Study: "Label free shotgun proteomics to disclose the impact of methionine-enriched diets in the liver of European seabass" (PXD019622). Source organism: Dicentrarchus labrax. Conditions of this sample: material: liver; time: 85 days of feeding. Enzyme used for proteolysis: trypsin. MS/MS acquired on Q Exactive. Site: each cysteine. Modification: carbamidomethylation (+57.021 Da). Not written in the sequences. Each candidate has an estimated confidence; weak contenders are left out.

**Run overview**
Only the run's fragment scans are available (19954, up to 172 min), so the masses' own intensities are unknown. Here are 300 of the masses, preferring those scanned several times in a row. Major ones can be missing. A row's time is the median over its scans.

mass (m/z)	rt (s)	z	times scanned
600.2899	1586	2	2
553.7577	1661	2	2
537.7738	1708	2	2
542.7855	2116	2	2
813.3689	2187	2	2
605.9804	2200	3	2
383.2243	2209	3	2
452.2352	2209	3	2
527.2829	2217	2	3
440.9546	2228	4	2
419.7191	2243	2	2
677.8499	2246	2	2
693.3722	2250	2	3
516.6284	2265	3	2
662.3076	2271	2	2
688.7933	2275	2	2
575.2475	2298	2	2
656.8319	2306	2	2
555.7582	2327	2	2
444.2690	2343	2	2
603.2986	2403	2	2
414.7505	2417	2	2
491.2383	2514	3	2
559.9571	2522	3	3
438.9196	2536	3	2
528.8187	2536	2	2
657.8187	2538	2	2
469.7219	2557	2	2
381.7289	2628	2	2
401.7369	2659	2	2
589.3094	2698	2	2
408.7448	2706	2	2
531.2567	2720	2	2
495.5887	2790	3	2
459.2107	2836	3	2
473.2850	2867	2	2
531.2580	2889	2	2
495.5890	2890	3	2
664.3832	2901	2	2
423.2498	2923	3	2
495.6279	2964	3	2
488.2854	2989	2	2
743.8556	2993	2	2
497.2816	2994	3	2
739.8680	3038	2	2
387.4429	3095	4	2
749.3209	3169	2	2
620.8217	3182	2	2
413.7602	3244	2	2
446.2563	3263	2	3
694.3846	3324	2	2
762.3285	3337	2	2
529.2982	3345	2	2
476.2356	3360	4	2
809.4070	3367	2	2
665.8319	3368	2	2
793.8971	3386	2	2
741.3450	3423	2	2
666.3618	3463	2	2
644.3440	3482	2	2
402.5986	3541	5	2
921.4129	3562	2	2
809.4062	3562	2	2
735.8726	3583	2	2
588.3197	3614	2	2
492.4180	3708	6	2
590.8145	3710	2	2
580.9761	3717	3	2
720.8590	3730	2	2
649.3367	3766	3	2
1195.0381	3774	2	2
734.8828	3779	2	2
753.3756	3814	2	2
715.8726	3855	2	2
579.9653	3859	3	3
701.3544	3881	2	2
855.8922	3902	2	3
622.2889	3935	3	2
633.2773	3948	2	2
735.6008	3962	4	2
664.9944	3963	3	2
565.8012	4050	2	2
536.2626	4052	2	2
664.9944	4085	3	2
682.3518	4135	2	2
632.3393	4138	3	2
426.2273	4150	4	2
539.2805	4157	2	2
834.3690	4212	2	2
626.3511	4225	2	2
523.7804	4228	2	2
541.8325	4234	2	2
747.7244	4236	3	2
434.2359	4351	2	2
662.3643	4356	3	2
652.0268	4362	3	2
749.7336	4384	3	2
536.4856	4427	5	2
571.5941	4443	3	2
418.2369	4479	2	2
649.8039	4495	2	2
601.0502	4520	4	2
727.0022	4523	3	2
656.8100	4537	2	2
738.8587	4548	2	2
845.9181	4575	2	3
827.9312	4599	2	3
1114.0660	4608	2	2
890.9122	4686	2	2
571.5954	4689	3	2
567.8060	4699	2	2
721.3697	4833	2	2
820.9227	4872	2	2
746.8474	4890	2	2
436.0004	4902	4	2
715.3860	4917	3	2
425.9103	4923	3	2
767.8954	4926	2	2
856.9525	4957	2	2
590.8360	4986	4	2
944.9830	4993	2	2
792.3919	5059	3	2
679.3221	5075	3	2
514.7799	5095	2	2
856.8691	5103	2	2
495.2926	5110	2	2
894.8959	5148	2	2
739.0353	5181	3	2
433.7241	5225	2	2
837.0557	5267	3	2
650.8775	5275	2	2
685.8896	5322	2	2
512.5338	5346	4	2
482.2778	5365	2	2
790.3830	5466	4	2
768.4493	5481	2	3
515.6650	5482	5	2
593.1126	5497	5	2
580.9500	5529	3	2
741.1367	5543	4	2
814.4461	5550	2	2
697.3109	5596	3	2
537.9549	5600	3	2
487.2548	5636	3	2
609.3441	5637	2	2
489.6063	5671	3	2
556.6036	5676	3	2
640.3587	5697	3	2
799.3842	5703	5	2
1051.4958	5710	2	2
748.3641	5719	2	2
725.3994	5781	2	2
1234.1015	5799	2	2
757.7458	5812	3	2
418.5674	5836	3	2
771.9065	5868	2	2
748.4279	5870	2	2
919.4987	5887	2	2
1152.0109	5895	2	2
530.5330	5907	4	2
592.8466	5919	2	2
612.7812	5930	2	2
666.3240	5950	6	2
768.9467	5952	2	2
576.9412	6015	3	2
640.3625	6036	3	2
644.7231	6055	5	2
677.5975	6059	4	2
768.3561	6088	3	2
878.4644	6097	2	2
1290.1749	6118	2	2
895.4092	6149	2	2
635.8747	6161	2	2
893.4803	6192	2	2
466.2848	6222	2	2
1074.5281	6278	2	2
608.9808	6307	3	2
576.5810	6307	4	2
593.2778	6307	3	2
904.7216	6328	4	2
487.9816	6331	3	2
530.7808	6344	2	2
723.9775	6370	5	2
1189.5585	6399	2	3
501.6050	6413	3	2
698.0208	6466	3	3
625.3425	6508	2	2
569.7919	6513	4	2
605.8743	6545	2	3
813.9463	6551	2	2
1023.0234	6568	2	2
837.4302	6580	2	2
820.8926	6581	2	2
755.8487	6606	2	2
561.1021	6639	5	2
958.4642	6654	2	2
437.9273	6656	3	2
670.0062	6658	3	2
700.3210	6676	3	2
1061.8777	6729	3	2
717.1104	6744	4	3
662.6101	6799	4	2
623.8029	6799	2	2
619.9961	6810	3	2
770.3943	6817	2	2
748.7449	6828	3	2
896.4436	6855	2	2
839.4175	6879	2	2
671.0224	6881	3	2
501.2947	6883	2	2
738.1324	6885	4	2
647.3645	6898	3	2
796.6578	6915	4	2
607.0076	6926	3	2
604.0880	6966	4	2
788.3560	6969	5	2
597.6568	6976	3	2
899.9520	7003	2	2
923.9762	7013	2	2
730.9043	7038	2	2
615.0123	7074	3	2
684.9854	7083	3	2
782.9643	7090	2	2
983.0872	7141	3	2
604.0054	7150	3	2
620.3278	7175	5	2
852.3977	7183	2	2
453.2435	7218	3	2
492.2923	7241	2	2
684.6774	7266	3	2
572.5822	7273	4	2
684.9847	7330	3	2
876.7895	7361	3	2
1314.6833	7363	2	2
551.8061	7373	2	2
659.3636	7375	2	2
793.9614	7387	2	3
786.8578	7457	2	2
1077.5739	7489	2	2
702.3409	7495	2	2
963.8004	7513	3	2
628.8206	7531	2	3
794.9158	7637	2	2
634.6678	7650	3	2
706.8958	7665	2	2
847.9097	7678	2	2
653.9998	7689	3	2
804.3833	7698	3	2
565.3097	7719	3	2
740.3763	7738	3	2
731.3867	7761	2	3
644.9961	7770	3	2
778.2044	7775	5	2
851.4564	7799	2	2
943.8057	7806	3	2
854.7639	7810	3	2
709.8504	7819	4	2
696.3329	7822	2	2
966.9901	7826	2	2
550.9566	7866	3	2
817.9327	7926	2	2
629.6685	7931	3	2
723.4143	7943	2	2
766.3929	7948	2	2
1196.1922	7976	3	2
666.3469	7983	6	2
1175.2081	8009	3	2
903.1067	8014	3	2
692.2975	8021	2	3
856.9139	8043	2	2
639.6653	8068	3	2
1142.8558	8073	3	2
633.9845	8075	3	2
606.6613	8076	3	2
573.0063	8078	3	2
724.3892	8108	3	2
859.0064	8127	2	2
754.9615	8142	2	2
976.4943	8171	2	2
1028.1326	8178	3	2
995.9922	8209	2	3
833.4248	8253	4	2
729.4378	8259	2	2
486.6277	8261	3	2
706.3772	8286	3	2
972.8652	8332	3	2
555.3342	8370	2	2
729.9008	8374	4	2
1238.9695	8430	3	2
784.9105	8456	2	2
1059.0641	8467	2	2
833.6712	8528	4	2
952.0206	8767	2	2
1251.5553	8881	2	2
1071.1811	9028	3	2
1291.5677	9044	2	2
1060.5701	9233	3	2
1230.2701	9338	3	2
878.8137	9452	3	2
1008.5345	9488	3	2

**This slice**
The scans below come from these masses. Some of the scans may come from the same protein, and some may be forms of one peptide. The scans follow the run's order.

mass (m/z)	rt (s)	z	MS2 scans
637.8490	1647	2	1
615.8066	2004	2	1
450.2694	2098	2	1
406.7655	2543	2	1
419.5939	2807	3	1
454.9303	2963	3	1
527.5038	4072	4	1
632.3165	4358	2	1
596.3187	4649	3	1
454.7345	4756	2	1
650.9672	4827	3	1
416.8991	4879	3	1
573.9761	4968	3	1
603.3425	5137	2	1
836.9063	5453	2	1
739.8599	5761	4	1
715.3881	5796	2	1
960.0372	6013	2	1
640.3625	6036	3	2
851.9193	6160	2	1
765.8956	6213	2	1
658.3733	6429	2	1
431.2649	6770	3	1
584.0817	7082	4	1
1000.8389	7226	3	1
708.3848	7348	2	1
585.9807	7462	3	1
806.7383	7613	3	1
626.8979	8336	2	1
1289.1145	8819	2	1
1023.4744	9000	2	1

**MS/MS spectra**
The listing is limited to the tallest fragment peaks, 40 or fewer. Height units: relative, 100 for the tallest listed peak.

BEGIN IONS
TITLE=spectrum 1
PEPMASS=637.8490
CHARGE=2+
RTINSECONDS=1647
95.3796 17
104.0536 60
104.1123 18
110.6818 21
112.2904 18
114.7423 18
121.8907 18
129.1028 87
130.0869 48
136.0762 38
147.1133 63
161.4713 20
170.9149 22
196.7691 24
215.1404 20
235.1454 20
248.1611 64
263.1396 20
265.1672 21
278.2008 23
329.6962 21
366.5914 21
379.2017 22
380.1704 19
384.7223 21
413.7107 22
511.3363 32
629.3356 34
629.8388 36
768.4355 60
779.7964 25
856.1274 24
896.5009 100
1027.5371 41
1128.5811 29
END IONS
Peak labels:
* 147.11 = y1 +K
* 248.16 = y2 +T
* 379.20 = y3 +M
* 511.34 = b4
* 768.44 = b6 +QE
* 384.72 = b6 2+
* 896.50 = b7 +Q
* 1027.54 = b8 +M
* 1128.58 = b9 +T
* 129.10 = y1-H2O
* 130.09 = y1-NH3
* 629.34 = p-NH3 2+
* 104.05 = immonium M
* 629.84 = p-NH3 2+ isotope
Possible identities: {"RLQIQEQMTK": "99%"}
Source protein: 54 kDa nucleoporin (nup54, A0A8C4F725)

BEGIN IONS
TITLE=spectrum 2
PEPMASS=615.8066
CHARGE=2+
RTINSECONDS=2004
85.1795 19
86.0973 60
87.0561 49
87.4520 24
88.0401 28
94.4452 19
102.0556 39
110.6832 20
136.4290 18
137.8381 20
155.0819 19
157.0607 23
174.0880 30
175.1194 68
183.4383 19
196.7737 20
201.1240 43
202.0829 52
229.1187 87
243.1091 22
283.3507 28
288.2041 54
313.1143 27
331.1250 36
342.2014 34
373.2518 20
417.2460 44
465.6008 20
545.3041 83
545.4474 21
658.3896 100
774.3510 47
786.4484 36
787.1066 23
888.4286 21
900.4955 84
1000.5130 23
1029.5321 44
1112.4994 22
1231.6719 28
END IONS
Peak labels:
* 175.12 = y1 +R
* 288.20 = y2 +L
* 417.25 = y3 +E
* 545.30 = y4 +Q
* 658.39 = y5 +I
* 786.45 = y6 +Q
* 900.50 = y7 +N
* 1029.53 = y8 +E
* 202.08 = b2 +NS
* 331.13 = b3 +E
* 313.11 = b3-H2O
* 87.06 = a1
* 174.09 = a2
* 243.11 = int NQ
* 86.10 = immonium L/I
* 102.06 = immonium E
Possible identities: {"NSENQIQELR": "99%"}
Source protein: C1q domain-containing protein (LOC127363984, A0A8P4FZY9)

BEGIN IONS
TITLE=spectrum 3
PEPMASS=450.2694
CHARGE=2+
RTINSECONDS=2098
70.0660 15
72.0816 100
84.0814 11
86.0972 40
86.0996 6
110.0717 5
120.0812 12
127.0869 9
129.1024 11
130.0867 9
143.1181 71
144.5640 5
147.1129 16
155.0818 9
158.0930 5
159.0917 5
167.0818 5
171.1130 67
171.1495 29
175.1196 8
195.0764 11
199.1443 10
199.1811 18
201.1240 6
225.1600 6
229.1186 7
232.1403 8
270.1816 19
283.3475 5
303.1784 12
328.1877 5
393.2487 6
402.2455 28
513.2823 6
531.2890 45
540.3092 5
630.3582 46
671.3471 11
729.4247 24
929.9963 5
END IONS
Peak labels:
* 175.12 = y1 +R
* 232.14 = y2 +G
* 303.18 = y3 +A
* 402.25 = y4 +V
* 531.29 = y5 +E
* 630.36 = y6 +V
* 729.42 = y7 +V
* 171.11 = b2 +AV
* 270.18 = b3 +V
* 158.09 = y1-NH3
* 513.28 = y5-H2O
* 143.12 = a2
* 171.15 = int VV-CO
* 199.14 = int VV
* 201.12 = int VE-CO
* 229.12 = int VE
* 328.19 = int VVE
* 72.08 = immonium V
Possible identities: {"AVVVEVAGR": "99%"}
Source protein: trans-L-3-hydroxyproline dehydratase (LOC127368129, A0A8C4F3H9)

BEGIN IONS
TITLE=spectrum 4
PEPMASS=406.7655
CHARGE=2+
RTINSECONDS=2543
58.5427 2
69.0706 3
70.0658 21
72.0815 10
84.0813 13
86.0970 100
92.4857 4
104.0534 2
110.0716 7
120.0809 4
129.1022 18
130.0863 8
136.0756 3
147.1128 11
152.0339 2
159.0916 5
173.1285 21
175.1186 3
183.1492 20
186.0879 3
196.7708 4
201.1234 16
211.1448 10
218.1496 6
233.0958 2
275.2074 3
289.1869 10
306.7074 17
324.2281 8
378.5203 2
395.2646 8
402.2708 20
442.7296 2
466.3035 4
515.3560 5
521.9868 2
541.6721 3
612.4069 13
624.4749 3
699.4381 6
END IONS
Peak labels:
* 147.11 = y1 +K
* 218.15 = y2 +A
* 289.19 = y3 +A
* 402.27 = y4 +L
* 515.36 = y5 +I
* 612.41 = y6 +P
* 306.71 = y6 2+
* 699.44 = y7 +S
* 201.12 = b2 +IS
* 129.10 = y1-H2O
* 130.09 = y1-NH3
* 173.13 = a2
* 183.15 = int PI-CO
* 211.14 = int PI
* 324.23 = int PIL
* 395.26 = int PILA
* 466.30 = int PILAA
* 70.07 = immonium P
* 84.08 = immonium K-NH3
* 86.10 = immonium L/I
Possible identities: {"ISPILAAK": "99%"}
Source protein: Si:ch211-153b23.5 (A0A8C4EHH5)

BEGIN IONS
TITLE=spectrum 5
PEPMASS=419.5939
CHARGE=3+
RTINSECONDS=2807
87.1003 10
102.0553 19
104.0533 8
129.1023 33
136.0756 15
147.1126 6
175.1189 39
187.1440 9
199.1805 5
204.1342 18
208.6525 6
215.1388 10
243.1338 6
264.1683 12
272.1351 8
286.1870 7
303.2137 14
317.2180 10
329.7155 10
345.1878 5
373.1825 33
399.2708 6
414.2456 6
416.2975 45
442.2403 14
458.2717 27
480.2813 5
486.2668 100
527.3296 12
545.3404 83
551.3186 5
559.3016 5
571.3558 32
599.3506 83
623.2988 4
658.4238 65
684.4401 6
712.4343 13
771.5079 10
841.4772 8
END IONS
Peak labels:
* 175.12 = y1 +R
* 303.21 = y2 +K
* 416.30 = y3 +I
* 208.65 = y3 2+
* 545.34 = y4 +E
* 658.42 = y5 +L
* 329.72 = y5 2+
* 771.51 = y6 +L
* 286.19 = y2-NH3
* 399.27 = y3-NH3
* 527.33 = y4-H2O
* 264.17 = y4-H2O 2+
* 102.06 = immonium E
Possible identities: {"LKNELLEIKR with an M+1 precursor": "85%"}

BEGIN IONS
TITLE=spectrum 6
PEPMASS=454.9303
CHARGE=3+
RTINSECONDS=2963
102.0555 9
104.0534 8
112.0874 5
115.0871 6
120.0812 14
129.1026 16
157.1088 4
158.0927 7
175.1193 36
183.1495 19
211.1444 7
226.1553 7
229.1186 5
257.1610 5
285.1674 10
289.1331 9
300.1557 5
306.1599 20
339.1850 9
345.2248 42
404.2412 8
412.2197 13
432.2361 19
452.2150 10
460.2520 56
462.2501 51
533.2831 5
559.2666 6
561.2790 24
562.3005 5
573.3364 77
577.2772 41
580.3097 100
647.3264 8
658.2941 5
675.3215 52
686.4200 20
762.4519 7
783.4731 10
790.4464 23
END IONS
Peak labels:
* 175.12 = y1 +R
* 460.25 = y4 +PTS
* 573.34 = y5 +L
* 783.47 = y7 +LP
* 157.11 = y1-H2O
* 158.09 = y1-NH3
* 183.15 = int PL-CO
* 211.14 = int PL
* 112.09 = immonium R-NH3
Possible identities: {"(+42.01)-LNRGPLPLPTSR": "65%", "(+42.01)-LNRGPPLLPTSR": "20%"}
These differ by one swap of neighbours.
Source protein: Sodium-dependent multivitamin transporter (slc5a6a, A0A8C4FDH4), if the peptide is right
Further peaks fit a co-eluting peptide: RQFENLDGVMR [z=3] - b2 285.17, y2 306.16, b3 432.24, y4 462.25, b4 561.28, y5 577.28, b5 675.32

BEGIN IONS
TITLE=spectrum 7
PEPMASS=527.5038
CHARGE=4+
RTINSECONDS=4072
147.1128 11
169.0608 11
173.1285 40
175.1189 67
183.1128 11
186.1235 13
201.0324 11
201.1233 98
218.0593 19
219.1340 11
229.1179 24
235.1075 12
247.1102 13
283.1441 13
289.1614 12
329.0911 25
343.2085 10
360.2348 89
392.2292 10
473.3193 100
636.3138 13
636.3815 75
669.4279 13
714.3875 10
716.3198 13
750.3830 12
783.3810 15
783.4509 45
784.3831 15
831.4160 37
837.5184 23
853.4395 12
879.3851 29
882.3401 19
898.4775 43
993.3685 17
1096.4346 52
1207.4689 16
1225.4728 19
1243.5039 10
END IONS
Peak labels:
* 175.12 = y1 +R
* 360.23 = y3 +GK
* 473.32 = y4 +L
* 636.38 = y5 +Y
* 783.45 = y6 +F
* 392.23 = y6 2+
* 898.48 = y7 +D
* 831.42 = y13 2+
* 229.12 = b2 +VE
* 343.21 = y3-NH3
* 201.12 = a2
* 186.12 = int GK
* 218.06 = int GC
Possible identities: {"VEGCYTRDEVDFYLGKR": "99%"}
Source protein: Large ribosomal subunit protein eL33 (A0A8C4F476)

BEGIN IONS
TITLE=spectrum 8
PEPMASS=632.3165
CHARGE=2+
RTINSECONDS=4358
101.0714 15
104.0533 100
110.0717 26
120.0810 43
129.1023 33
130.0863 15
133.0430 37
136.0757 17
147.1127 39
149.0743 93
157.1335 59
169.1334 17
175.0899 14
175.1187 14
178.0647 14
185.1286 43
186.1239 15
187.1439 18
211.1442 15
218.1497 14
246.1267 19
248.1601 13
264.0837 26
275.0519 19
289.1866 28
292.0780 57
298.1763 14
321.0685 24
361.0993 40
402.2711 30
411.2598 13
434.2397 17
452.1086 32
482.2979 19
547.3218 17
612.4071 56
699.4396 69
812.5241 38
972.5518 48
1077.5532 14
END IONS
Against scan 4, the neutral mass is about 451.10 Da heavier. Shared peaks include that scan's y1, y2, y3, y4, y6 and y7.
Peak labels:
* 147.11 = y1 +K
* 218.15 = y2 +A
* 289.19 = y3 +A
* 402.27 = y4 +L
* 612.41 = y6 +PI
* 699.44 = y7 +S
* 812.52 = y8 +I
* 972.55 = y9 +C
* 292.08 = b2 +MC
* 452.11 = b3 +C
* 129.10 = y1-H2O
* 130.09 = y1-NH3
* 264.08 = a2
* 157.13 = int LA-CO
* 185.13 = int LA
* 211.14 = int PI
* 298.18 = int ISP
* 321.07 = int CC
* 411.26 = int ISPI
* 104.05 = immonium M
* 133.04 = immonium C(cam)
Possible identities: {"MCCISPILAAK": "99%"}
Source protein: Si:ch211-153b23.5 (A0A8C4EHH5)

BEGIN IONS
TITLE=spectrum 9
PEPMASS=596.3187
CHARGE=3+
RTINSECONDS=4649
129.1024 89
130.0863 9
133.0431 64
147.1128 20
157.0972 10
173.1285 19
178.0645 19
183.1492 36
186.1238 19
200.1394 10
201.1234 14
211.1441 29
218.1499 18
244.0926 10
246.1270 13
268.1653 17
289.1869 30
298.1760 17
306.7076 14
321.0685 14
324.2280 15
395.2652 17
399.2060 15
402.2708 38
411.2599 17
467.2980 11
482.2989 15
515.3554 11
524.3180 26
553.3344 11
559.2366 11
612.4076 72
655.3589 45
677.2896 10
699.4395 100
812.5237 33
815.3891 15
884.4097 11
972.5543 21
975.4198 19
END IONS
Relative to scan 8, the neutral mass is about 523.32 Da heavier. Shared peaks include scan 8's y1, y2, y3, y4, y6, y7, y8 and y9. Moved by the same mass: scan 8's b2 to 815.39 (b8 here), b3 to 975.42 (b9 here).
Peak labels:
* 147.11 = y1 +K
* 218.15 = y2 +A
* 289.19 = y3 +A
* 402.27 = y4 +L
* 515.36 = y5 +I
* 612.41 = y6 +P
* 306.71 = y6 2+
* 699.44 = y7 +S
* 812.52 = y8 +I
* 972.55 = y9 +C
* 467.30 = b5
* 524.32 = b6 +G
* 655.36 = b7 +M
* 815.39 = b8 +C
* 975.42 = b9 +C
* 129.10 = y1-H2O
* 130.09 = y1-NH3
* 200.14 = y2-H2O
* 201.12 = y2-NH3
* 183.15 = int PL-CO
* 186.12 = int GK
* 211.14 = int PL
* 268.17 = int PLG
* 298.18 = int ISP
* 321.07 = int CC
* 324.23 = int PIL
* 395.27 = int PILA
* 399.21 = int PLGM
* 411.26 = int ISPI
* 559.24 = int PLGMC
* 133.04 = immonium C(cam)
Possible identities: {"AGKPLGMCCISPILAAK": "99%"}
Source protein: Si:ch211-153b23.5 (A0A8C4EHH5)

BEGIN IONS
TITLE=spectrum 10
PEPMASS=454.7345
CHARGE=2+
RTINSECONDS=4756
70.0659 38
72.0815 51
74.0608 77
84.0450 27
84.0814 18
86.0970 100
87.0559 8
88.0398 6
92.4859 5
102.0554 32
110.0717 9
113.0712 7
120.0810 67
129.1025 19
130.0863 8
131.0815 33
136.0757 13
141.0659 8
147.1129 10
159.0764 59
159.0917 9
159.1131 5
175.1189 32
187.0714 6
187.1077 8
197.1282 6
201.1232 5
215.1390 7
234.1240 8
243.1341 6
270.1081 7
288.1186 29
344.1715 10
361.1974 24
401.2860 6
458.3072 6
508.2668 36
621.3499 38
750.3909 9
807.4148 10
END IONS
Peak labels:
* 175.12 = y1 +R
* 361.20 = y2 +W
* 508.27 = y3 +F
* 621.35 = y4 +L
* 750.39 = y5 +E
* 807.41 = y6 +G
* 159.08 = b2 +TG
* 288.12 = b3 +E
* 344.17 = y2-NH3
* 141.07 = b2-H2O
* 270.11 = b3-H2O
* 74.06 = a1
* 131.08 = a2
* 187.07 = int GE
* 215.14 = int EL-CO
* 243.13 = int EL
* 84.05 = immonium E-H2O
* 86.10 = immonium L/I
* 102.06 = immonium E
* 120.08 = immonium F
* 159.09 = immonium W
Possible identities: {"TGELFWR": "99%"}
Source protein: ER membrane protein complex subunit 1 (A0A8P4KGG6)

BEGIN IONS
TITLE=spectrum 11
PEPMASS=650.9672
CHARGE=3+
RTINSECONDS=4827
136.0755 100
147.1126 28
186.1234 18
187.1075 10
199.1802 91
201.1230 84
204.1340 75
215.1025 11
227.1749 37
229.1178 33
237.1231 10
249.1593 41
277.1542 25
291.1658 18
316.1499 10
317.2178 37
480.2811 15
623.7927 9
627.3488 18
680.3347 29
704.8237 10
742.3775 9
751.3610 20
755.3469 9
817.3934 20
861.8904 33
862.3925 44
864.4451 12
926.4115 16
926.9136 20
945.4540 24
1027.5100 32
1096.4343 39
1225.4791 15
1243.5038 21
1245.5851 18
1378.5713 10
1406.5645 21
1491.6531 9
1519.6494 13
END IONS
Against scan 7, this peptide measures about 156.11 Da lighter. Shared peaks include that scan's b2. Moved by the same mass: scan 7's y3 to 204.13 (y2 here), y4 to 317.22 (y3 here), y5 to 480.28 (y4 here), y6 to 627.35 (y5 here), y7 to 742.38 (y6 here).
Peak labels:
* 147.11 = y1 +K
* 204.13 = y2 +G
* 317.22 = y3 +L
* 480.28 = y4 +Y
* 627.35 = y5 +F
* 742.38 = y6 +D
* 861.89 = y14 2+
* 926.41 = y15 2+ +E
* 229.12 = b2 +VE
* 186.12 = y2-H2O
* 187.11 = y2-NH3
* 201.12 = a2
* 215.10 = int VD
* 249.16 = int YL-CO
* 277.15 = int YL
* 136.08 = immonium Y
* 862.39 = y14 2+ isotope
* 926.91 = y15 2+ isotope
Possible identities: {"VEGCYTRDEVDFYLGK": "99%"}
Source protein: Large ribosomal subunit protein eL33 (A0A8C4F476)
Further peaks fit a co-eluting peptide: IIVDTYGGWGAHGGGAFSGK [z=3] - b2 227.17, y3 291.17, y8 680.33, y9 817.39, y11 945.45

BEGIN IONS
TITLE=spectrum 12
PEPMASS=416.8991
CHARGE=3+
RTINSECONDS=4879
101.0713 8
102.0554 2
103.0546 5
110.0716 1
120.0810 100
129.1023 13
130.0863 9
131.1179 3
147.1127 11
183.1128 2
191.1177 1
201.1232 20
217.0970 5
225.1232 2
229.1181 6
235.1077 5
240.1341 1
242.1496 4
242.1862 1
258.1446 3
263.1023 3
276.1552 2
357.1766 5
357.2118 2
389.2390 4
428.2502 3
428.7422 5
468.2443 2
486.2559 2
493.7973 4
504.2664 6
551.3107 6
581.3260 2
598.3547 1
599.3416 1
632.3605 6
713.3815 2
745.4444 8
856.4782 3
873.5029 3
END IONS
Peak labels:
* 147.11 = y1 +K
* 276.16 = y2 +E
* 389.24 = y3 +L
* 504.27 = y4 +D
* 632.36 = y5 +K
* 745.44 = y6 +L
* 873.50 = y7 +Q
* 493.80 = y8 2+ +L
* 551.31 = y9 2+ +D
* 263.10 = b2 +FD
* 129.10 = y1-H2O
* 130.09 = y1-NH3
* 258.14 = y2-H2O
* 486.26 = y4-H2O
* 856.48 = y7-NH3
* 428.25 = y7-H2O 2+
* 428.74 = y7-NH3 2+
* 235.11 = a2
* 201.12 = int DL-CO
* 229.12 = int DL
* 242.15 = int LQ
* 242.19 = int LK
* 357.18 = int DLQ
* 357.21 = int LKD
* 101.07 = immonium Q
* 102.06 = immonium E
* 120.08 = immonium F
Possible identities: {"FDLQLKDLEK": "99%"}
Source protein: Small ribosomal subunit protein uS8 (A0A8C4HZ83)

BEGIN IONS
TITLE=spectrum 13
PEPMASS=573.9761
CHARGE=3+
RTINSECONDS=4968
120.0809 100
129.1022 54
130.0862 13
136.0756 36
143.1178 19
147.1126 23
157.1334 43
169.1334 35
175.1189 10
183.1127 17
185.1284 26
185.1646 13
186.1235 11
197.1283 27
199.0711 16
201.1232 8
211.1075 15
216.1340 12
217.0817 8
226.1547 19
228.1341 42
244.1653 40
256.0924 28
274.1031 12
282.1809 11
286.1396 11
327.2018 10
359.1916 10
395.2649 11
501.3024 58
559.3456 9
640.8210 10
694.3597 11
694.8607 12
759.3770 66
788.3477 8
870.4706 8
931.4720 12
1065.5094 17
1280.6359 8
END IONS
Peak labels:
* 147.11 = y1 +K
* 244.17 = y2 +P
* 559.35 = y5 +TLT
* 1065.51 = y9
* 1280.64 = y11 +SK
* 640.82 = y11 2+
* 228.13 = b2 +LN
* 327.20 = b3 +V
* 129.10 = y1-H2O
* 130.09 = y1-NH3
* 226.15 = y2-H2O
* 211.11 = b2-NH3
* 120.08 = immonium F
Possible identities: {"LNVISKDEFDTLTPK": "99%"}
Source protein: La ribonucleoprotein 1B (A0A8P4KE91)

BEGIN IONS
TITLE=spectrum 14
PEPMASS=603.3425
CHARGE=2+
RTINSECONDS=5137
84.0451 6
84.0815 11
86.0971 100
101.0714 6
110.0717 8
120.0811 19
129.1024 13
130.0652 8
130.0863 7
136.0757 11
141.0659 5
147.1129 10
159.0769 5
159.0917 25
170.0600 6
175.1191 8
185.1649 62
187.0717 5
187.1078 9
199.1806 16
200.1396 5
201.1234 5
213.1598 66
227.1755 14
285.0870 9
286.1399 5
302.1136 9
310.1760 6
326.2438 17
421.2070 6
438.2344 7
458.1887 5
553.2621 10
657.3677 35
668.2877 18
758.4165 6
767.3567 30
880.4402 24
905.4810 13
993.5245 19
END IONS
Peak labels:
* 147.11 = y1 +K
* 310.18 = y2 +Y
* 438.23 = y3 +Q
* 553.26 = y4 +D
* 668.29 = y5 +D
* 767.36 = y6 +V
* 880.44 = y7 +L
* 993.52 = y8 +L
* 213.16 = b2 +VL
* 326.24 = b3 +L
* 129.10 = y1-H2O
* 130.09 = y1-NH3
* 421.21 = y3-NH3
* 185.16 = a2
* 199.18 = int LL-CO
* 227.18 = int LL
* 458.19 = int VDDQ
* 84.05 = immonium Q-NH3
* 84.08 = immonium K-NH3
* 86.10 = immonium L/I
* 101.07 = immonium Q
* 136.08 = immonium Y
Possible identities: {"VLLLVDDQYK": "99%"}
Source protein: ER membrane protein complex subunit 1 (A0A8P4KGG6)

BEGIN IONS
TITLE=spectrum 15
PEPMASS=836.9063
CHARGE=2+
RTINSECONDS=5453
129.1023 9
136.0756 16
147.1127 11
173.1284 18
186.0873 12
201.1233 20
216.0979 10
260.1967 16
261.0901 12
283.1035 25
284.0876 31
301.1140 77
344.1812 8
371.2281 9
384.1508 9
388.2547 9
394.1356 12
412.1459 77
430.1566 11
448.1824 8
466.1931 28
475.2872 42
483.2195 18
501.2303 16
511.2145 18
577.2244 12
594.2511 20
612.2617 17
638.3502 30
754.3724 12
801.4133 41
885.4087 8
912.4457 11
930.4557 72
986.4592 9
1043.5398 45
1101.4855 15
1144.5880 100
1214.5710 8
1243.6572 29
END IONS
Peak labels: nothing assigned
Possible identities: unassigned
Seems to contain ions of: TVMEIDTMGTFNTSK [z=2] - y1 147.11, b2 201.12, y7 754.37, y8 885.41, y9 986.46, y10 1101.49, y11 1214.57

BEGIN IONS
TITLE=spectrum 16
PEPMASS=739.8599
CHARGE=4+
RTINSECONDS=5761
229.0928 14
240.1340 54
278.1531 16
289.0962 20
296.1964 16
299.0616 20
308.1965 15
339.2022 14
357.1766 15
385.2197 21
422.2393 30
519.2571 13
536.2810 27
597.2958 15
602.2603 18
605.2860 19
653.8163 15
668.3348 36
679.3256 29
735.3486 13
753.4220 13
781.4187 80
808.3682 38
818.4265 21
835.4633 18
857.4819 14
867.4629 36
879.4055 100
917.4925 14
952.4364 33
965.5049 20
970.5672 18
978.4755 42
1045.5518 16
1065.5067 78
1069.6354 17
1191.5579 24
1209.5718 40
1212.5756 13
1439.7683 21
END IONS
Peak labels:
* 278.15 = y2 +MK
* 679.33 = y5 +CQL
* 808.37 = y6 +E
* 879.41 = y7 +A
* 978.48 = y8 +V
* 1065.51 = y9 +S
* 1212.58 = y10 +F
* 1209.57 = b11
* 605.29 = b11 2+
* 653.82 = b12 2+ +P
* 240.13 = b2-H2O
* 1191.56 = b11-H2O
* 229.09 = int NN
* 289.10 = int CQ
* 308.20 = int LPP
* 422.24 = int PPLN
* 536.28 = int PPLNN
Possible identities: {"EKPEVSSDHSLPPLNNFSVAECQLMK": "90%"}
Source protein: non-specific serine/threonine protein kinase (A0A8P4KN27)

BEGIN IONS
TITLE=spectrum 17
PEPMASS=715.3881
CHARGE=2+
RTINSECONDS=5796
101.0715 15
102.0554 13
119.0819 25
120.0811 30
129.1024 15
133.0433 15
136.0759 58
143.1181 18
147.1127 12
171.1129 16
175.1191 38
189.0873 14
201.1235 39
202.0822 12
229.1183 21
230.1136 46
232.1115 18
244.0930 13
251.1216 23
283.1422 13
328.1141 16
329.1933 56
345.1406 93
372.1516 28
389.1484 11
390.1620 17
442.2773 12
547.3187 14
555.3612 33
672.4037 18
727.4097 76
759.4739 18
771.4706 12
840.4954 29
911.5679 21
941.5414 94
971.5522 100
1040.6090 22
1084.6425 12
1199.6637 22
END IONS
Peak labels:
* 175.12 = y1 +R
* 329.19 = y3 +PG
* 442.28 = y4 +L
* 555.36 = y5 +L
* 727.41 = y7 +GD
* 840.50 = y8 +I
* 941.54 = y9 +T
* 1040.61 = y10 +V
* 189.09 = b2 +TS
* 390.16 = b4 +NS
* 372.15 = b4-H2O
Possible identities: {"TSNSVTIGDLLPGR": "99%"}
Source protein: Fibronectin (fn1b, A0A8C4HY70)

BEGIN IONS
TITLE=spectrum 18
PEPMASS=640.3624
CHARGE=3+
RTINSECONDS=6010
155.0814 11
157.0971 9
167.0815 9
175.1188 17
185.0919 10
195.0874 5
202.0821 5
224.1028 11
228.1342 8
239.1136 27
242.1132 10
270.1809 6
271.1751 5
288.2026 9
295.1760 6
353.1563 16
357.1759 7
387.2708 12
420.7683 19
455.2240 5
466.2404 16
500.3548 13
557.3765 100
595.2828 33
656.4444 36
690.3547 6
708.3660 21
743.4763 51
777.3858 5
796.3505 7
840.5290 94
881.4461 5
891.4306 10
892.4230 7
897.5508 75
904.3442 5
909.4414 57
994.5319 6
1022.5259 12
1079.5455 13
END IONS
Peak labels:
* 175.12 = y1 +R
* 288.20 = y2 +L
* 387.27 = y3 +V
* 500.35 = y4 +L
* 557.38 = y5 +G
* 656.44 = y6 +V
* 743.48 = y7 +S
* 840.53 = y8 +P
* 420.77 = y8 2+
* 897.55 = y9 +G
* 239.11 = b2 +TH
* 353.16 = b3 +N
* 466.24 = b4 +L
* 595.28 = b5 +E
* 708.37 = b6 +I
* 909.44 = b9 +SGG
* 455.22 = b9 2+
* 1022.53 = b10 +L
* 1079.55 = b11 +G
* 271.18 = y2-NH3
* 690.35 = b6-H2O
* 777.39 = b7-H2O
* 891.43 = b9-H2O
* 892.42 = b9-NH3
* 881.45 = a9
* 994.53 = a10
* 155.08 = int GP
* 157.10 = int VG
* 167.08 = int PS-H2O
* 185.09 = int PS
* 202.08 = int SGG
* 224.10 = int GPS-H2O
* 228.13 = int NL
* 242.11 = int GPS
* 270.18 = int VGL
* 357.18 = int NLE
Possible identities: {"THNLEISGGLGPSVGLVLR": "99%"}
Source protein: Alanine--glyoxylate aminotransferase (A0A8C4I0Z6)

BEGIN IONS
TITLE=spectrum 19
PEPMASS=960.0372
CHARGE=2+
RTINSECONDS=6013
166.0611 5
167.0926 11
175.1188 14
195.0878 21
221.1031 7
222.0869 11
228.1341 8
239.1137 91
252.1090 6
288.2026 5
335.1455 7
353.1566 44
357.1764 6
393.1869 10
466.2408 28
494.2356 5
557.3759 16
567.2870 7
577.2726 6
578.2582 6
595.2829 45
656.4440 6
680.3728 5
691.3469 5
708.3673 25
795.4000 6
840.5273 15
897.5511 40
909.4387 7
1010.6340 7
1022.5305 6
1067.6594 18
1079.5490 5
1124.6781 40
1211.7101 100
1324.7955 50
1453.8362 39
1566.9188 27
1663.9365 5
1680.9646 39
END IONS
Same neutral mass as scan 18, at another charge and at about the same time. Shared peaks include that scan's b10, b11, y1, y2, y5, y6, y8 and y9.
Peak labels:
* 175.12 = y1 +R
* 288.20 = y2 +L
* 557.38 = y5 +GLV
* 656.44 = y6 +V
* 840.53 = y8 +PS
* 897.55 = y9 +G
* 1010.63 = y10 +L
* 1067.66 = y11 +G
* 1124.68 = y12 +G
* 1211.71 = y13 +S
* 1324.80 = y14 +I
* 1453.84 = y15 +E
* 1566.92 = y16 +L
* 1680.96 = y17 +N
* 239.11 = b2 +TH
* 353.16 = b3 +N
* 466.24 = b4 +L
* 595.28 = b5 +E
* 708.37 = b6 +I
* 795.40 = b7 +S
* 909.44 = b9 +GG
* 1022.53 = b10 +L
* 1079.55 = b11 +G
* 1663.94 = y17-NH3
* 221.10 = b2-H2O
* 335.15 = b3-H2O
* 577.27 = b5-H2O
* 578.26 = b5-NH3
* 691.35 = b6-NH3
* 567.29 = a5
* 680.37 = a6
* 228.13 = int NL
* 252.11 = int HN
* 357.18 = int NLE
* 494.24 = int HNLE
Possible identities: {"THNLEISGGLGPSVGLVLR": "99%"}
Source protein: Alanine--glyoxylate aminotransferase (A0A8C4I0Z6)

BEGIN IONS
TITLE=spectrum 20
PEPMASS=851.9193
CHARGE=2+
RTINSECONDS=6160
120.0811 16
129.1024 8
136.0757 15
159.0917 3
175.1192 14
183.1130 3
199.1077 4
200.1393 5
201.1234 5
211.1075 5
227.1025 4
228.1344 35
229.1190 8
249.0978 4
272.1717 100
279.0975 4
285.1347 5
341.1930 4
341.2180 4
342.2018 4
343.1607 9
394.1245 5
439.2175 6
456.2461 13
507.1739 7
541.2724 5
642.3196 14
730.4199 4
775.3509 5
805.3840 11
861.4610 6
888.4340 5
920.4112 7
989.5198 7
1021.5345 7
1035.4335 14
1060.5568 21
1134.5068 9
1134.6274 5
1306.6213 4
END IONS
Peak labels:
* 175.12 = y1 +R
* 272.17 = y2 +P
* 642.32 = y6
* 805.38 = y7 +Y
* 920.41 = y8 +D
* 1035.43 = y9 +D
* 1134.51 = y10 +V
* 228.13 = b2 +IN
* 341.22 = b3 +L
* 456.25 = b4 +D
* 211.11 = b2-NH3
* 439.22 = b4-NH3
* 200.14 = a2
* 201.12 = int LD-CO
* 229.12 = int LD
* 279.10 = int DY
* 342.20 = int LDL
* 343.16 = int NLD
* 394.12 = int DDY
* 136.08 = immonium Y
Possible identities: {"INLDLVDDYPASDPR": "99%"}
Source protein: Nuclear pore complex protein Nup133 (nup133, A0A8C4HK39)

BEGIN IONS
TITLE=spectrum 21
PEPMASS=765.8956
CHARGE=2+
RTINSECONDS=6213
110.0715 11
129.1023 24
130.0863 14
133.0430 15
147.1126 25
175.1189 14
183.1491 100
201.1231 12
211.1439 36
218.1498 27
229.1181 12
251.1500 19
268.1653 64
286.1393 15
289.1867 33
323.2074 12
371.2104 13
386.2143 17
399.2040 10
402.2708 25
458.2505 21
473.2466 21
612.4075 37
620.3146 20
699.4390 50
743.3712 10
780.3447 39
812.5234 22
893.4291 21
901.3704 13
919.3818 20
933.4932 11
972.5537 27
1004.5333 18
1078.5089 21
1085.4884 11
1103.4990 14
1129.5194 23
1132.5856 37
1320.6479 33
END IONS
Compared with scan 9, the neutral mass is about 256.16 Da lighter. The peaks in common include scan 9's y1, y2, y3, y4, y6, y7, y8 and y9. Shifted by that mass: that scan's b5 to 211.14 (b2 here), b6 to 268.17 (b3 here), b7 to 399.20 (b4 here).
Peak labels:
* 147.11 = y1 +K
* 218.15 = y2 +A
* 289.19 = y3 +A
* 402.27 = y4 +L
* 612.41 = y6 +PI
* 699.44 = y7 +S
* 812.52 = y8 +I
* 972.55 = y9 +C
* 1132.59 = y10 +C
* 1320.65 = y12 +GM
* 211.14 = b2 +PL
* 268.17 = b3 +G
* 399.20 = b4 +M
* 919.38 = b8
* 1129.52 = b10 +PI
* 129.10 = y1-H2O
* 130.09 = y1-NH3
* 201.12 = y2-NH3
* 901.37 = b8-H2O
* 183.15 = a2
* 371.21 = a4
* 133.04 = immonium C(cam)
Possible identities: {"PLGMCCISPILAAK": "99%"}
Source protein: Si:ch211-153b23.5 (A0A8C4EHH5)

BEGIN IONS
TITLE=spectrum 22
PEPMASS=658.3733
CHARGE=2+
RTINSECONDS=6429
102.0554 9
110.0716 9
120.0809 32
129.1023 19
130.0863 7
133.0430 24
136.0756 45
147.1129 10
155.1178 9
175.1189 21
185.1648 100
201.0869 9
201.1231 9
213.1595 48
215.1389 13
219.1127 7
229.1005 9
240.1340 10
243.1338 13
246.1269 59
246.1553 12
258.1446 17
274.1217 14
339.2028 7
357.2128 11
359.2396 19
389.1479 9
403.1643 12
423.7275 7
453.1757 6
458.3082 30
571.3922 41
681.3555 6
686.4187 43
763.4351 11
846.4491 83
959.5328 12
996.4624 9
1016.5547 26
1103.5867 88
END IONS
Peak labels:
* 175.12 = y1 +R
* 246.16 = y2 +A
* 359.24 = y3 +L
* 458.31 = y4 +V
* 571.39 = y5 +I
* 686.42 = y6 +D
* 846.45 = y7 +C
* 423.73 = y7 2+
* 959.53 = y8 +L
* 1016.55 = y9 +G
* 1103.59 = y10 +S
* 213.16 = b2 +VL
* 357.21 = b4 +SG
* 339.20 = b4-H2O
* 185.16 = a2
* 201.12 = int LS
* 240.13 = int LSG-H2O
* 246.13 = int LC-CO
* 258.14 = int LSG
* 274.12 = int LC
* 389.15 = int LCD
* 133.04 = immonium C(cam)
Possible identities: {"VLSGLCDIVLAR": "99%"}
Source protein: ornithine carbamoyltransferase (A0A8P4GFH9)

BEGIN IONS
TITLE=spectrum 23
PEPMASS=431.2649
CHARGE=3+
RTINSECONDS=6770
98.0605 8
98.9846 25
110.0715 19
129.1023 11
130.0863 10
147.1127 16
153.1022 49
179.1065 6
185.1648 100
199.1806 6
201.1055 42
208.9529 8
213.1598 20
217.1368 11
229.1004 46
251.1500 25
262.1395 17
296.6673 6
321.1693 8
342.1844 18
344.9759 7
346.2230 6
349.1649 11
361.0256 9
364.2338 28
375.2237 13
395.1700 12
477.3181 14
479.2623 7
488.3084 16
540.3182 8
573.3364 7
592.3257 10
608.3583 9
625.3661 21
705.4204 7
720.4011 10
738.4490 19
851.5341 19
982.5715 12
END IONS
Peak labels:
* 147.11 = y1 +K
* 262.14 = y2 +D
* 375.22 = y3 +L
* 488.31 = y4 +L
* 625.37 = y5 +H
* 738.45 = y6 +I
* 851.53 = y7 +I
* 982.57 = y8 +M
* 540.32 = y9 2+ +P
* 213.16 = b2 +LV
* 573.34 = b10 2+
* 129.10 = y1-H2O
* 130.09 = y1-NH3
* 185.16 = a2
* 201.11 = int PM-CO
* 229.10 = int PM
* 251.15 = int IH
* 342.18 = int PMI
* 364.23 = int IIH
* 477.32 = int IIHL
* 479.26 = int HLLD
* 592.33 = int PMIIH
* 110.07 = immonium H
Possible identities: {"LVPMIIHLLDK": "99%"}
Source protein: Importin subunit alpha (A0A8P4G1M5)

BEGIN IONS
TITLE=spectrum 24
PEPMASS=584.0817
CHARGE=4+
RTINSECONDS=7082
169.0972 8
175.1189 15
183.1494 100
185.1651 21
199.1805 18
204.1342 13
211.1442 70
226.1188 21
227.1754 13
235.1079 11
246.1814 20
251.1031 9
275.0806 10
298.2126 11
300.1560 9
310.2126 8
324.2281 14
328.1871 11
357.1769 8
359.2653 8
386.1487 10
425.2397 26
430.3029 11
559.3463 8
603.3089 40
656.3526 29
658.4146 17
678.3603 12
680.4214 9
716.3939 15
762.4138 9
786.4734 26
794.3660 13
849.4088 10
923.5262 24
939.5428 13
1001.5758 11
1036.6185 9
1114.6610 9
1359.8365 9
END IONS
Peak labels:
* 246.18 = y2 +VK
* 359.27 = y3 +L
* 430.30 = y4 +A
* 559.35 = y5 +E
* 658.41 = y6 +V
* 786.47 = y7 +Q
* 923.53 = y8 +H
* 1036.62 = y9 +L
* 1359.84 = y12 +PIL
* 680.42 = y12 2+
* 211.14 = b2 +PL
* 310.21 = b3 +V
* 425.24 = b4 +D
* 183.15 = a2
* 199.18 = int IL-CO
* 227.18 = int IL
* 275.08 = int CN
* 300.16 = int VEA
* 324.23 = int PIL
* 328.19 = int LVD
* 357.18 = int QVE
Possible identities: {"PLVDFCNKPILLHQVEALVK": "99%"}
Source protein: mannose-1-phosphate guanylyltransferase (gmppb, A0A8C4GGE3)

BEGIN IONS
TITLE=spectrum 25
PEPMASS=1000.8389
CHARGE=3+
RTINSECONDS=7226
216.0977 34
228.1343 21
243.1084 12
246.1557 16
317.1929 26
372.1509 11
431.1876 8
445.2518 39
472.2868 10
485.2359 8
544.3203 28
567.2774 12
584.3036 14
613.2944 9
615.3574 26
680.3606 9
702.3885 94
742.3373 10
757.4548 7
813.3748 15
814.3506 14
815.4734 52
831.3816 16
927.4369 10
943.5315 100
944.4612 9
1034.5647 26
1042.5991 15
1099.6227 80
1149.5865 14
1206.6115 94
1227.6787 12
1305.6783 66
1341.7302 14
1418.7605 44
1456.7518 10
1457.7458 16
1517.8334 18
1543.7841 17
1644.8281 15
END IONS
Peak labels:
* 246.16 = y2 +AR
* 317.19 = y3 +A
* 445.25 = y4 +Q
* 544.32 = y5 +V
* 615.36 = y6 +A
* 702.39 = y7 +S
* 815.47 = y8 +L
* 943.53 = y9 +Q
* 1042.60 = y10 +V
* 1099.62 = y11 +G
* 1227.68 = y12 +Q
* 1341.73 = y13 +N
* 1456.75 = y14 +D
* 1543.78 = y15 +S
* 1644.83 = y16 +T
* 216.10 = b2 +SQ
* 431.19 = b4 +NT
* 831.38 = b8
* 944.46 = b9 +I
* 613.29 = b6-H2O
* 742.34 = b7-H2O
* 813.37 = b8-H2O
* 814.35 = b8-NH3
* 927.44 = b9-NH3
* 228.13 = int VQ
* 243.11 = int QN
* 1457.75 = y14 isotope
Possible identities: {"SQNTSLEAIVQNATSDNQGVQLSAVQAAR": "99%"}
Source protein: Importin subunit alpha (A0A8P4G1M5)

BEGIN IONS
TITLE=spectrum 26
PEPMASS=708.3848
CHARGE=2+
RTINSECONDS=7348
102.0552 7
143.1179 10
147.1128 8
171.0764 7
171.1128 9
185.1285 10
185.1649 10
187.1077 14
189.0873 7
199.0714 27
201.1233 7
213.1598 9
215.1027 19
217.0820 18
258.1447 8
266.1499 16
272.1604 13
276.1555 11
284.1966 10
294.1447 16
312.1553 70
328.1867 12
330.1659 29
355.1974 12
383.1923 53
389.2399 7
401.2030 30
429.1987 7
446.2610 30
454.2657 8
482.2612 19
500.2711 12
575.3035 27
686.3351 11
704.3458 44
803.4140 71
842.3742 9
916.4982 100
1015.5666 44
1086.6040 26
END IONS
Peak labels:
* 147.11 = y1 +K
* 276.16 = y2 +E
* 389.24 = y3 +L
* 446.26 = y4 +G
* 575.30 = y5 +E
* 704.35 = y6 +E
* 803.41 = y7 +V
* 916.50 = y8 +L
* 1015.57 = y9 +V
* 1086.60 = y10 +A
* 217.08 = b2 +ES
* 330.17 = b3 +L
* 401.20 = b4 +A
* 500.27 = b5 +V
* 258.14 = y2-H2O
* 686.34 = y6-H2O
* 199.07 = b2-H2O
* 312.16 = b3-H2O
* 383.19 = b4-H2O
* 482.26 = b5-H2O
* 102.06 = a1
* 189.09 = a2
* 143.12 = int AV-CO
* 171.11 = int AV
* 185.13 = int LA
* 185.16 = int VL-CO
* 201.12 = int SL
* 213.16 = int VL
* 272.16 = int SLA
* 284.20 = int LAV
* 429.20 = int EEGL
Possible identities: {"ESLAVLVEEGLEK": "99%"}
Source protein: Alanine--glyoxylate aminotransferase (A0A8C4I0Z6)

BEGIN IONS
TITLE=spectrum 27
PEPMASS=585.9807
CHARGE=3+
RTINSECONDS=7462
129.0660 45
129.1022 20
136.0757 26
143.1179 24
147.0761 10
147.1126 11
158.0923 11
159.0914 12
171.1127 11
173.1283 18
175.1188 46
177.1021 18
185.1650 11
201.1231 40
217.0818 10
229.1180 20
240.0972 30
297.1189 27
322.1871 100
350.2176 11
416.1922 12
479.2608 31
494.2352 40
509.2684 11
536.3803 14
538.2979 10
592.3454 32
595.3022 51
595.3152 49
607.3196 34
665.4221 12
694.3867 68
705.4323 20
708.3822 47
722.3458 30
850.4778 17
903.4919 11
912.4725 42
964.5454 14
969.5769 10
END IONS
Peak labels:
* 175.12 = y1 +R
* 322.19 = y2 +F
* 494.24 = y4 +GD
* 607.32 = y5 +L
* 722.35 = y6 +D
* 350.22 = b3 +IVH
* 479.26 = b4 +E
* 592.35 = b5 +I
* 705.43 = b6 +L
* 158.09 = y1-NH3
* 903.49 = b8-H2O
* 185.17 = a2
Possible identities: {"IVHEILSELDLGDFR": "99%"}
Source protein: histidine--tRNA ligase (hars, A0A8C4DQZ0)

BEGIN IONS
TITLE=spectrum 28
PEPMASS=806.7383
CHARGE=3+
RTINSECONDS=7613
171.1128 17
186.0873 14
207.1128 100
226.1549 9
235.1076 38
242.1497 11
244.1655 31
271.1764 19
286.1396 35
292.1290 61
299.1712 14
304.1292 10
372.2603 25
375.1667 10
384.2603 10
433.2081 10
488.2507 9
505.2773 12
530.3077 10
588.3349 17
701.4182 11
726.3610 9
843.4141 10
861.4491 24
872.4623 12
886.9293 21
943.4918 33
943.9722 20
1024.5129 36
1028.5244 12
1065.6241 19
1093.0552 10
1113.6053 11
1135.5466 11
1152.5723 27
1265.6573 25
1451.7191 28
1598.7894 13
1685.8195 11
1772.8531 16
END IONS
Peak labels: nothing assigned
Possible identities: none found

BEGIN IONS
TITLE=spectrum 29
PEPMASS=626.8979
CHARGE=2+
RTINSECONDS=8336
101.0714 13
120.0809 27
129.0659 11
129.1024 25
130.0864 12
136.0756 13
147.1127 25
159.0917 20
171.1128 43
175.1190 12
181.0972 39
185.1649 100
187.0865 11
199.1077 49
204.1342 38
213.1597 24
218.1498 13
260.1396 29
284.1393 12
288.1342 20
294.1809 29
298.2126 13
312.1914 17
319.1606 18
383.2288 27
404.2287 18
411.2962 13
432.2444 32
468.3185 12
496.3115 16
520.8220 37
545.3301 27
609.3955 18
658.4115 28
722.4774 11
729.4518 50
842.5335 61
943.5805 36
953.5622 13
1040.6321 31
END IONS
Peak labels:
* 147.11 = y1 +K
* 204.13 = y2 +G
* 319.16 = y3 +D
* 432.24 = y4 +L
* 545.33 = y5 +L
* 658.41 = y6 +L
* 729.45 = y7 +A
* 842.53 = y8 +L
* 943.58 = y9 +T
* 1040.63 = y10 +P
* 520.82 = y10 2+
* 213.16 = b2 +VI
* 129.10 = y1-H2O
* 130.09 = y1-NH3
* 185.16 = a2
* 171.11 = int PT-CO
* 181.10 = int PT-H2O
* 199.11 = int PT
* 294.18 = int IPT-H2O
* 298.21 = int LAL
* 312.19 = int IPT
* 383.23 = int PTLA
* 411.30 = int LALL
* 496.31 = int PTLAL
* 609.40 = int PTLALL
Possible identities: {"VIPTLALLLDGK": "99%"}
Source protein: Thioredoxin domain-containing protein 9 (txndc9, A0A8C4NR19)

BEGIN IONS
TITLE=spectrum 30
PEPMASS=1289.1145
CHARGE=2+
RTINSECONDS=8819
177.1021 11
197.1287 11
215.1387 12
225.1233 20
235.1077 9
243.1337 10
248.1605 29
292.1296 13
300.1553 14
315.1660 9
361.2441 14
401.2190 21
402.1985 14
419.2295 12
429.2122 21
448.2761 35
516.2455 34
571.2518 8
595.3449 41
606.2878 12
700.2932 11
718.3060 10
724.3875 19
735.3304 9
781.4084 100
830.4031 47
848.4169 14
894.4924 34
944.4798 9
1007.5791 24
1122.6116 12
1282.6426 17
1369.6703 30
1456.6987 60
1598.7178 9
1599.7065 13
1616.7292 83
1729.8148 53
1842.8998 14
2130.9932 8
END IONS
Peak labels:
* 248.16 = y2 +TK
* 361.24 = y3 +L
* 448.28 = y4 +S
* 595.34 = y5 +F
* 724.39 = y6 +E
* 781.41 = y7 +G
* 894.49 = y8 +L
* 1007.58 = y9 +L
* 1122.61 = y10 +D
* 1282.64 = y11 +C
* 1369.67 = y12 +S
* 1456.70 = y13 +S
* 1616.73 = y14 +C
* 1729.81 = y15 +L
* 1842.90 = y16 +L
* 2130.99 = y19 +SSN
* 243.13 = b2 +EL
* 300.16 = b3 +G
* 735.33 = b7
* 848.42 = b8 +L
* 1598.72 = y14-H2O
* 1599.71 = y14-NH3
* 225.12 = b2-H2O
* 429.21 = b4-H2O
* 516.25 = b5-H2O
* 718.31 = b7-NH3
* 830.40 = b8-H2O
* 944.48 = b9-NH3
* 215.14 = a2
* 235.11 = int FS
* 292.13 = int GFS
* 315.17 = int SNL
* 402.20 = int SSNL
Possible identities: {"ELGFSSNLLCSSCDLLGEFSLTK": "99%"}
Source protein: Selenoprotein F (A0A8C4GHH0)

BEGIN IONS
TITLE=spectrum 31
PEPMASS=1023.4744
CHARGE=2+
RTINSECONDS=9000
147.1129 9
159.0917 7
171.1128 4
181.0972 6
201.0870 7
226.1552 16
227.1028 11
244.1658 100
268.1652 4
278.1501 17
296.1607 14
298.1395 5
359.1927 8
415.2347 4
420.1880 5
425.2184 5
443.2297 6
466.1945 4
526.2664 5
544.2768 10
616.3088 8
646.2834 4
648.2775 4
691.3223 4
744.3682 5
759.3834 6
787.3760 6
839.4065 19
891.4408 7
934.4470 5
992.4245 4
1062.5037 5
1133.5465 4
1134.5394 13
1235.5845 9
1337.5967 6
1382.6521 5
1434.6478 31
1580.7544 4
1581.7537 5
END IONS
Peak labels:
* 147.11 = y1 +K
* 244.17 = y2 +P
* 359.19 = y3 +D
* 616.31 = y5 +AW
* 744.37 = y6 +Q
* 891.44 = y7 +F
* 1134.54 = y9 +GW
* 1235.58 = y10 +T
* 1382.65 = y11 +F
* 1580.75 = y13 +PT
* 839.41 = y14 2+ +P
* 466.19 = b5
* 226.16 = y2-H2O
* 646.28 = b7-H2O
* 201.09 = int AE
* 227.10 = int EP
* 278.15 = int PPT-H2O
* 296.16 = int PPT
* 298.14 = int AEP
* 443.23 = int PPTF
* 544.28 = int PPTFT
* 159.09 = immonium W
* 1581.75 = y13 isotope
Possible identities: {"(-17.03)-QGAEPPTFTGWFQAWDPK": "99%"}
Source protein: Macrophage-capping protein (A0A8C4EQR8)

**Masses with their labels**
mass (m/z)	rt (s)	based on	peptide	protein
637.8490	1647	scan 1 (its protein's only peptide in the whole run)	RLQIQEQMTK	nup54 (rests on one peptide)
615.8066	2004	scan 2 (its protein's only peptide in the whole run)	NSENQIQELR	C1q domain-containing protein (A0A8P4FZY9) (rests on one peptide)
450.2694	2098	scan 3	AVVVEVAGR	trans-L-3-hydroxyproline dehydratase (A0A8C4F3H9)
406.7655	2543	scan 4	ISPILAAK	Si:ch211-153b23.5 (A0A8C4EHH5)
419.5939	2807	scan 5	LKNELLEIKR with an M+1 precursor	-
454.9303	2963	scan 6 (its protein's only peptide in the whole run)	(+42.01)-LNRGPLPLPTSR (uncertain)	slc5a6a, if the peptide is right (rests on one peptide)
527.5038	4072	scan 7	VEGCYTRDEVDFYLGKR	Large ribosomal subunit protein eL33 (A0A8C4F476)
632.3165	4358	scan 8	MCCISPILAAK	Si:ch211-153b23.5 (A0A8C4EHH5)
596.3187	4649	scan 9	AGKPLGMCCISPILAAK	Si:ch211-153b23.5 (A0A8C4EHH5)
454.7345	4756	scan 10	TGELFWR	ER membrane protein complex subunit 1 (A0A8P4KGG6)
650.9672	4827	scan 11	VEGCYTRDEVDFYLGK	Large ribosomal subunit protein eL33 (A0A8C4F476)
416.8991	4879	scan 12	FDLQLKDLEK	Small ribosomal subunit protein uS8 (A0A8C4HZ83)
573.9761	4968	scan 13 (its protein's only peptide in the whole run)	LNVISKDEFDTLTPK	La ribonucleoprotein 1B (A0A8P4KE91) (rests on one peptide)
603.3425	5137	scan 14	VLLLVDDQYK	ER membrane protein complex subunit 1 (A0A8P4KGG6)
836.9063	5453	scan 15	unknown	-
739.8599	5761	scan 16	EKPEVSSDHSLPPLNNFSVAECQLMK	non-specific serine/threonine protein kinase (A0A8P4KN27)
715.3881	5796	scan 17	TSNSVTIGDLLPGR	fn1b
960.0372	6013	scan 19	THNLEISGGLGPSVGLVLR	Alanine--glyoxylate aminotransferase (A0A8C4I0Z6)
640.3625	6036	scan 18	THNLEISGGLGPSVGLVLR	Alanine--glyoxylate aminotransferase (A0A8C4I0Z6)
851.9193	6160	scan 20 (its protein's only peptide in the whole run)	INLDLVDDYPASDPR	nup133 (rests on one peptide)
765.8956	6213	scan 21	PLGMCCISPILAAK	Si:ch211-153b23.5 (A0A8C4EHH5)
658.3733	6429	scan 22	VLSGLCDIVLAR	ornithine carbamoyltransferase (A0A8P4GFH9)
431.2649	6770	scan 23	LVPMIIHLLDK	Importin subunit alpha (A0A8P4G1M5)
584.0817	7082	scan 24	PLVDFCNKPILLHQVEALVK	gmppb
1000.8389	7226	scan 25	SQNTSLEAIVQNATSDNQGVQLSAVQAAR	Importin subunit alpha (A0A8P4G1M5)
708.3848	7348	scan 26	ESLAVLVEEGLEK	Alanine--glyoxylate aminotransferase (A0A8C4I0Z6)
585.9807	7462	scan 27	IVHEILSELDLGDFR	hars
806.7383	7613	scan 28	unknown	-
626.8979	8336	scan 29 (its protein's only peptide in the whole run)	VIPTLALLLDGK	txndc9 (rests on one peptide)
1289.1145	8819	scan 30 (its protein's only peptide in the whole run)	ELGFSSNLLCSSCDLLGEFSLTK	Selenoprotein F (A0A8C4GHH0) (rests on one peptide)
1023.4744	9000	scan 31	(-17.03)-QGAEPPTFTGWFQAWDPK	Macrophage-capping protein (A0A8C4EQR8)

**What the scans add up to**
- Scans 4, 8, 9 and 21: 4 peptides of Si:ch211-153b23.5 (A0A8C4EHH5). These scans cover residues 128-144 of its 271 residues.
- Scans 7 and 11: 2 peptides of Large ribosomal subunit protein eL33 (A0A8C4F476). These scans cover residues 109-125 of its 189 residues.
- Scans 10 and 14: 2 peptides of ER membrane protein complex subunit 1 (A0A8P4KGG6). These scans cover residues 70-76 and 622-631 of its 976 residues.
- Scans 18, 19 and 26: 2 peptides of Alanine--glyoxylate aminotransferase (A0A8C4I0Z6). These scans cover residues 301-313 and 369-387 of its 419 residues.
- Scans 23 and 25: 2 peptides of Importin subunit alpha (A0A8P4G1M5). These scans cover residues 48-76 and 349-359 of its 500 residues.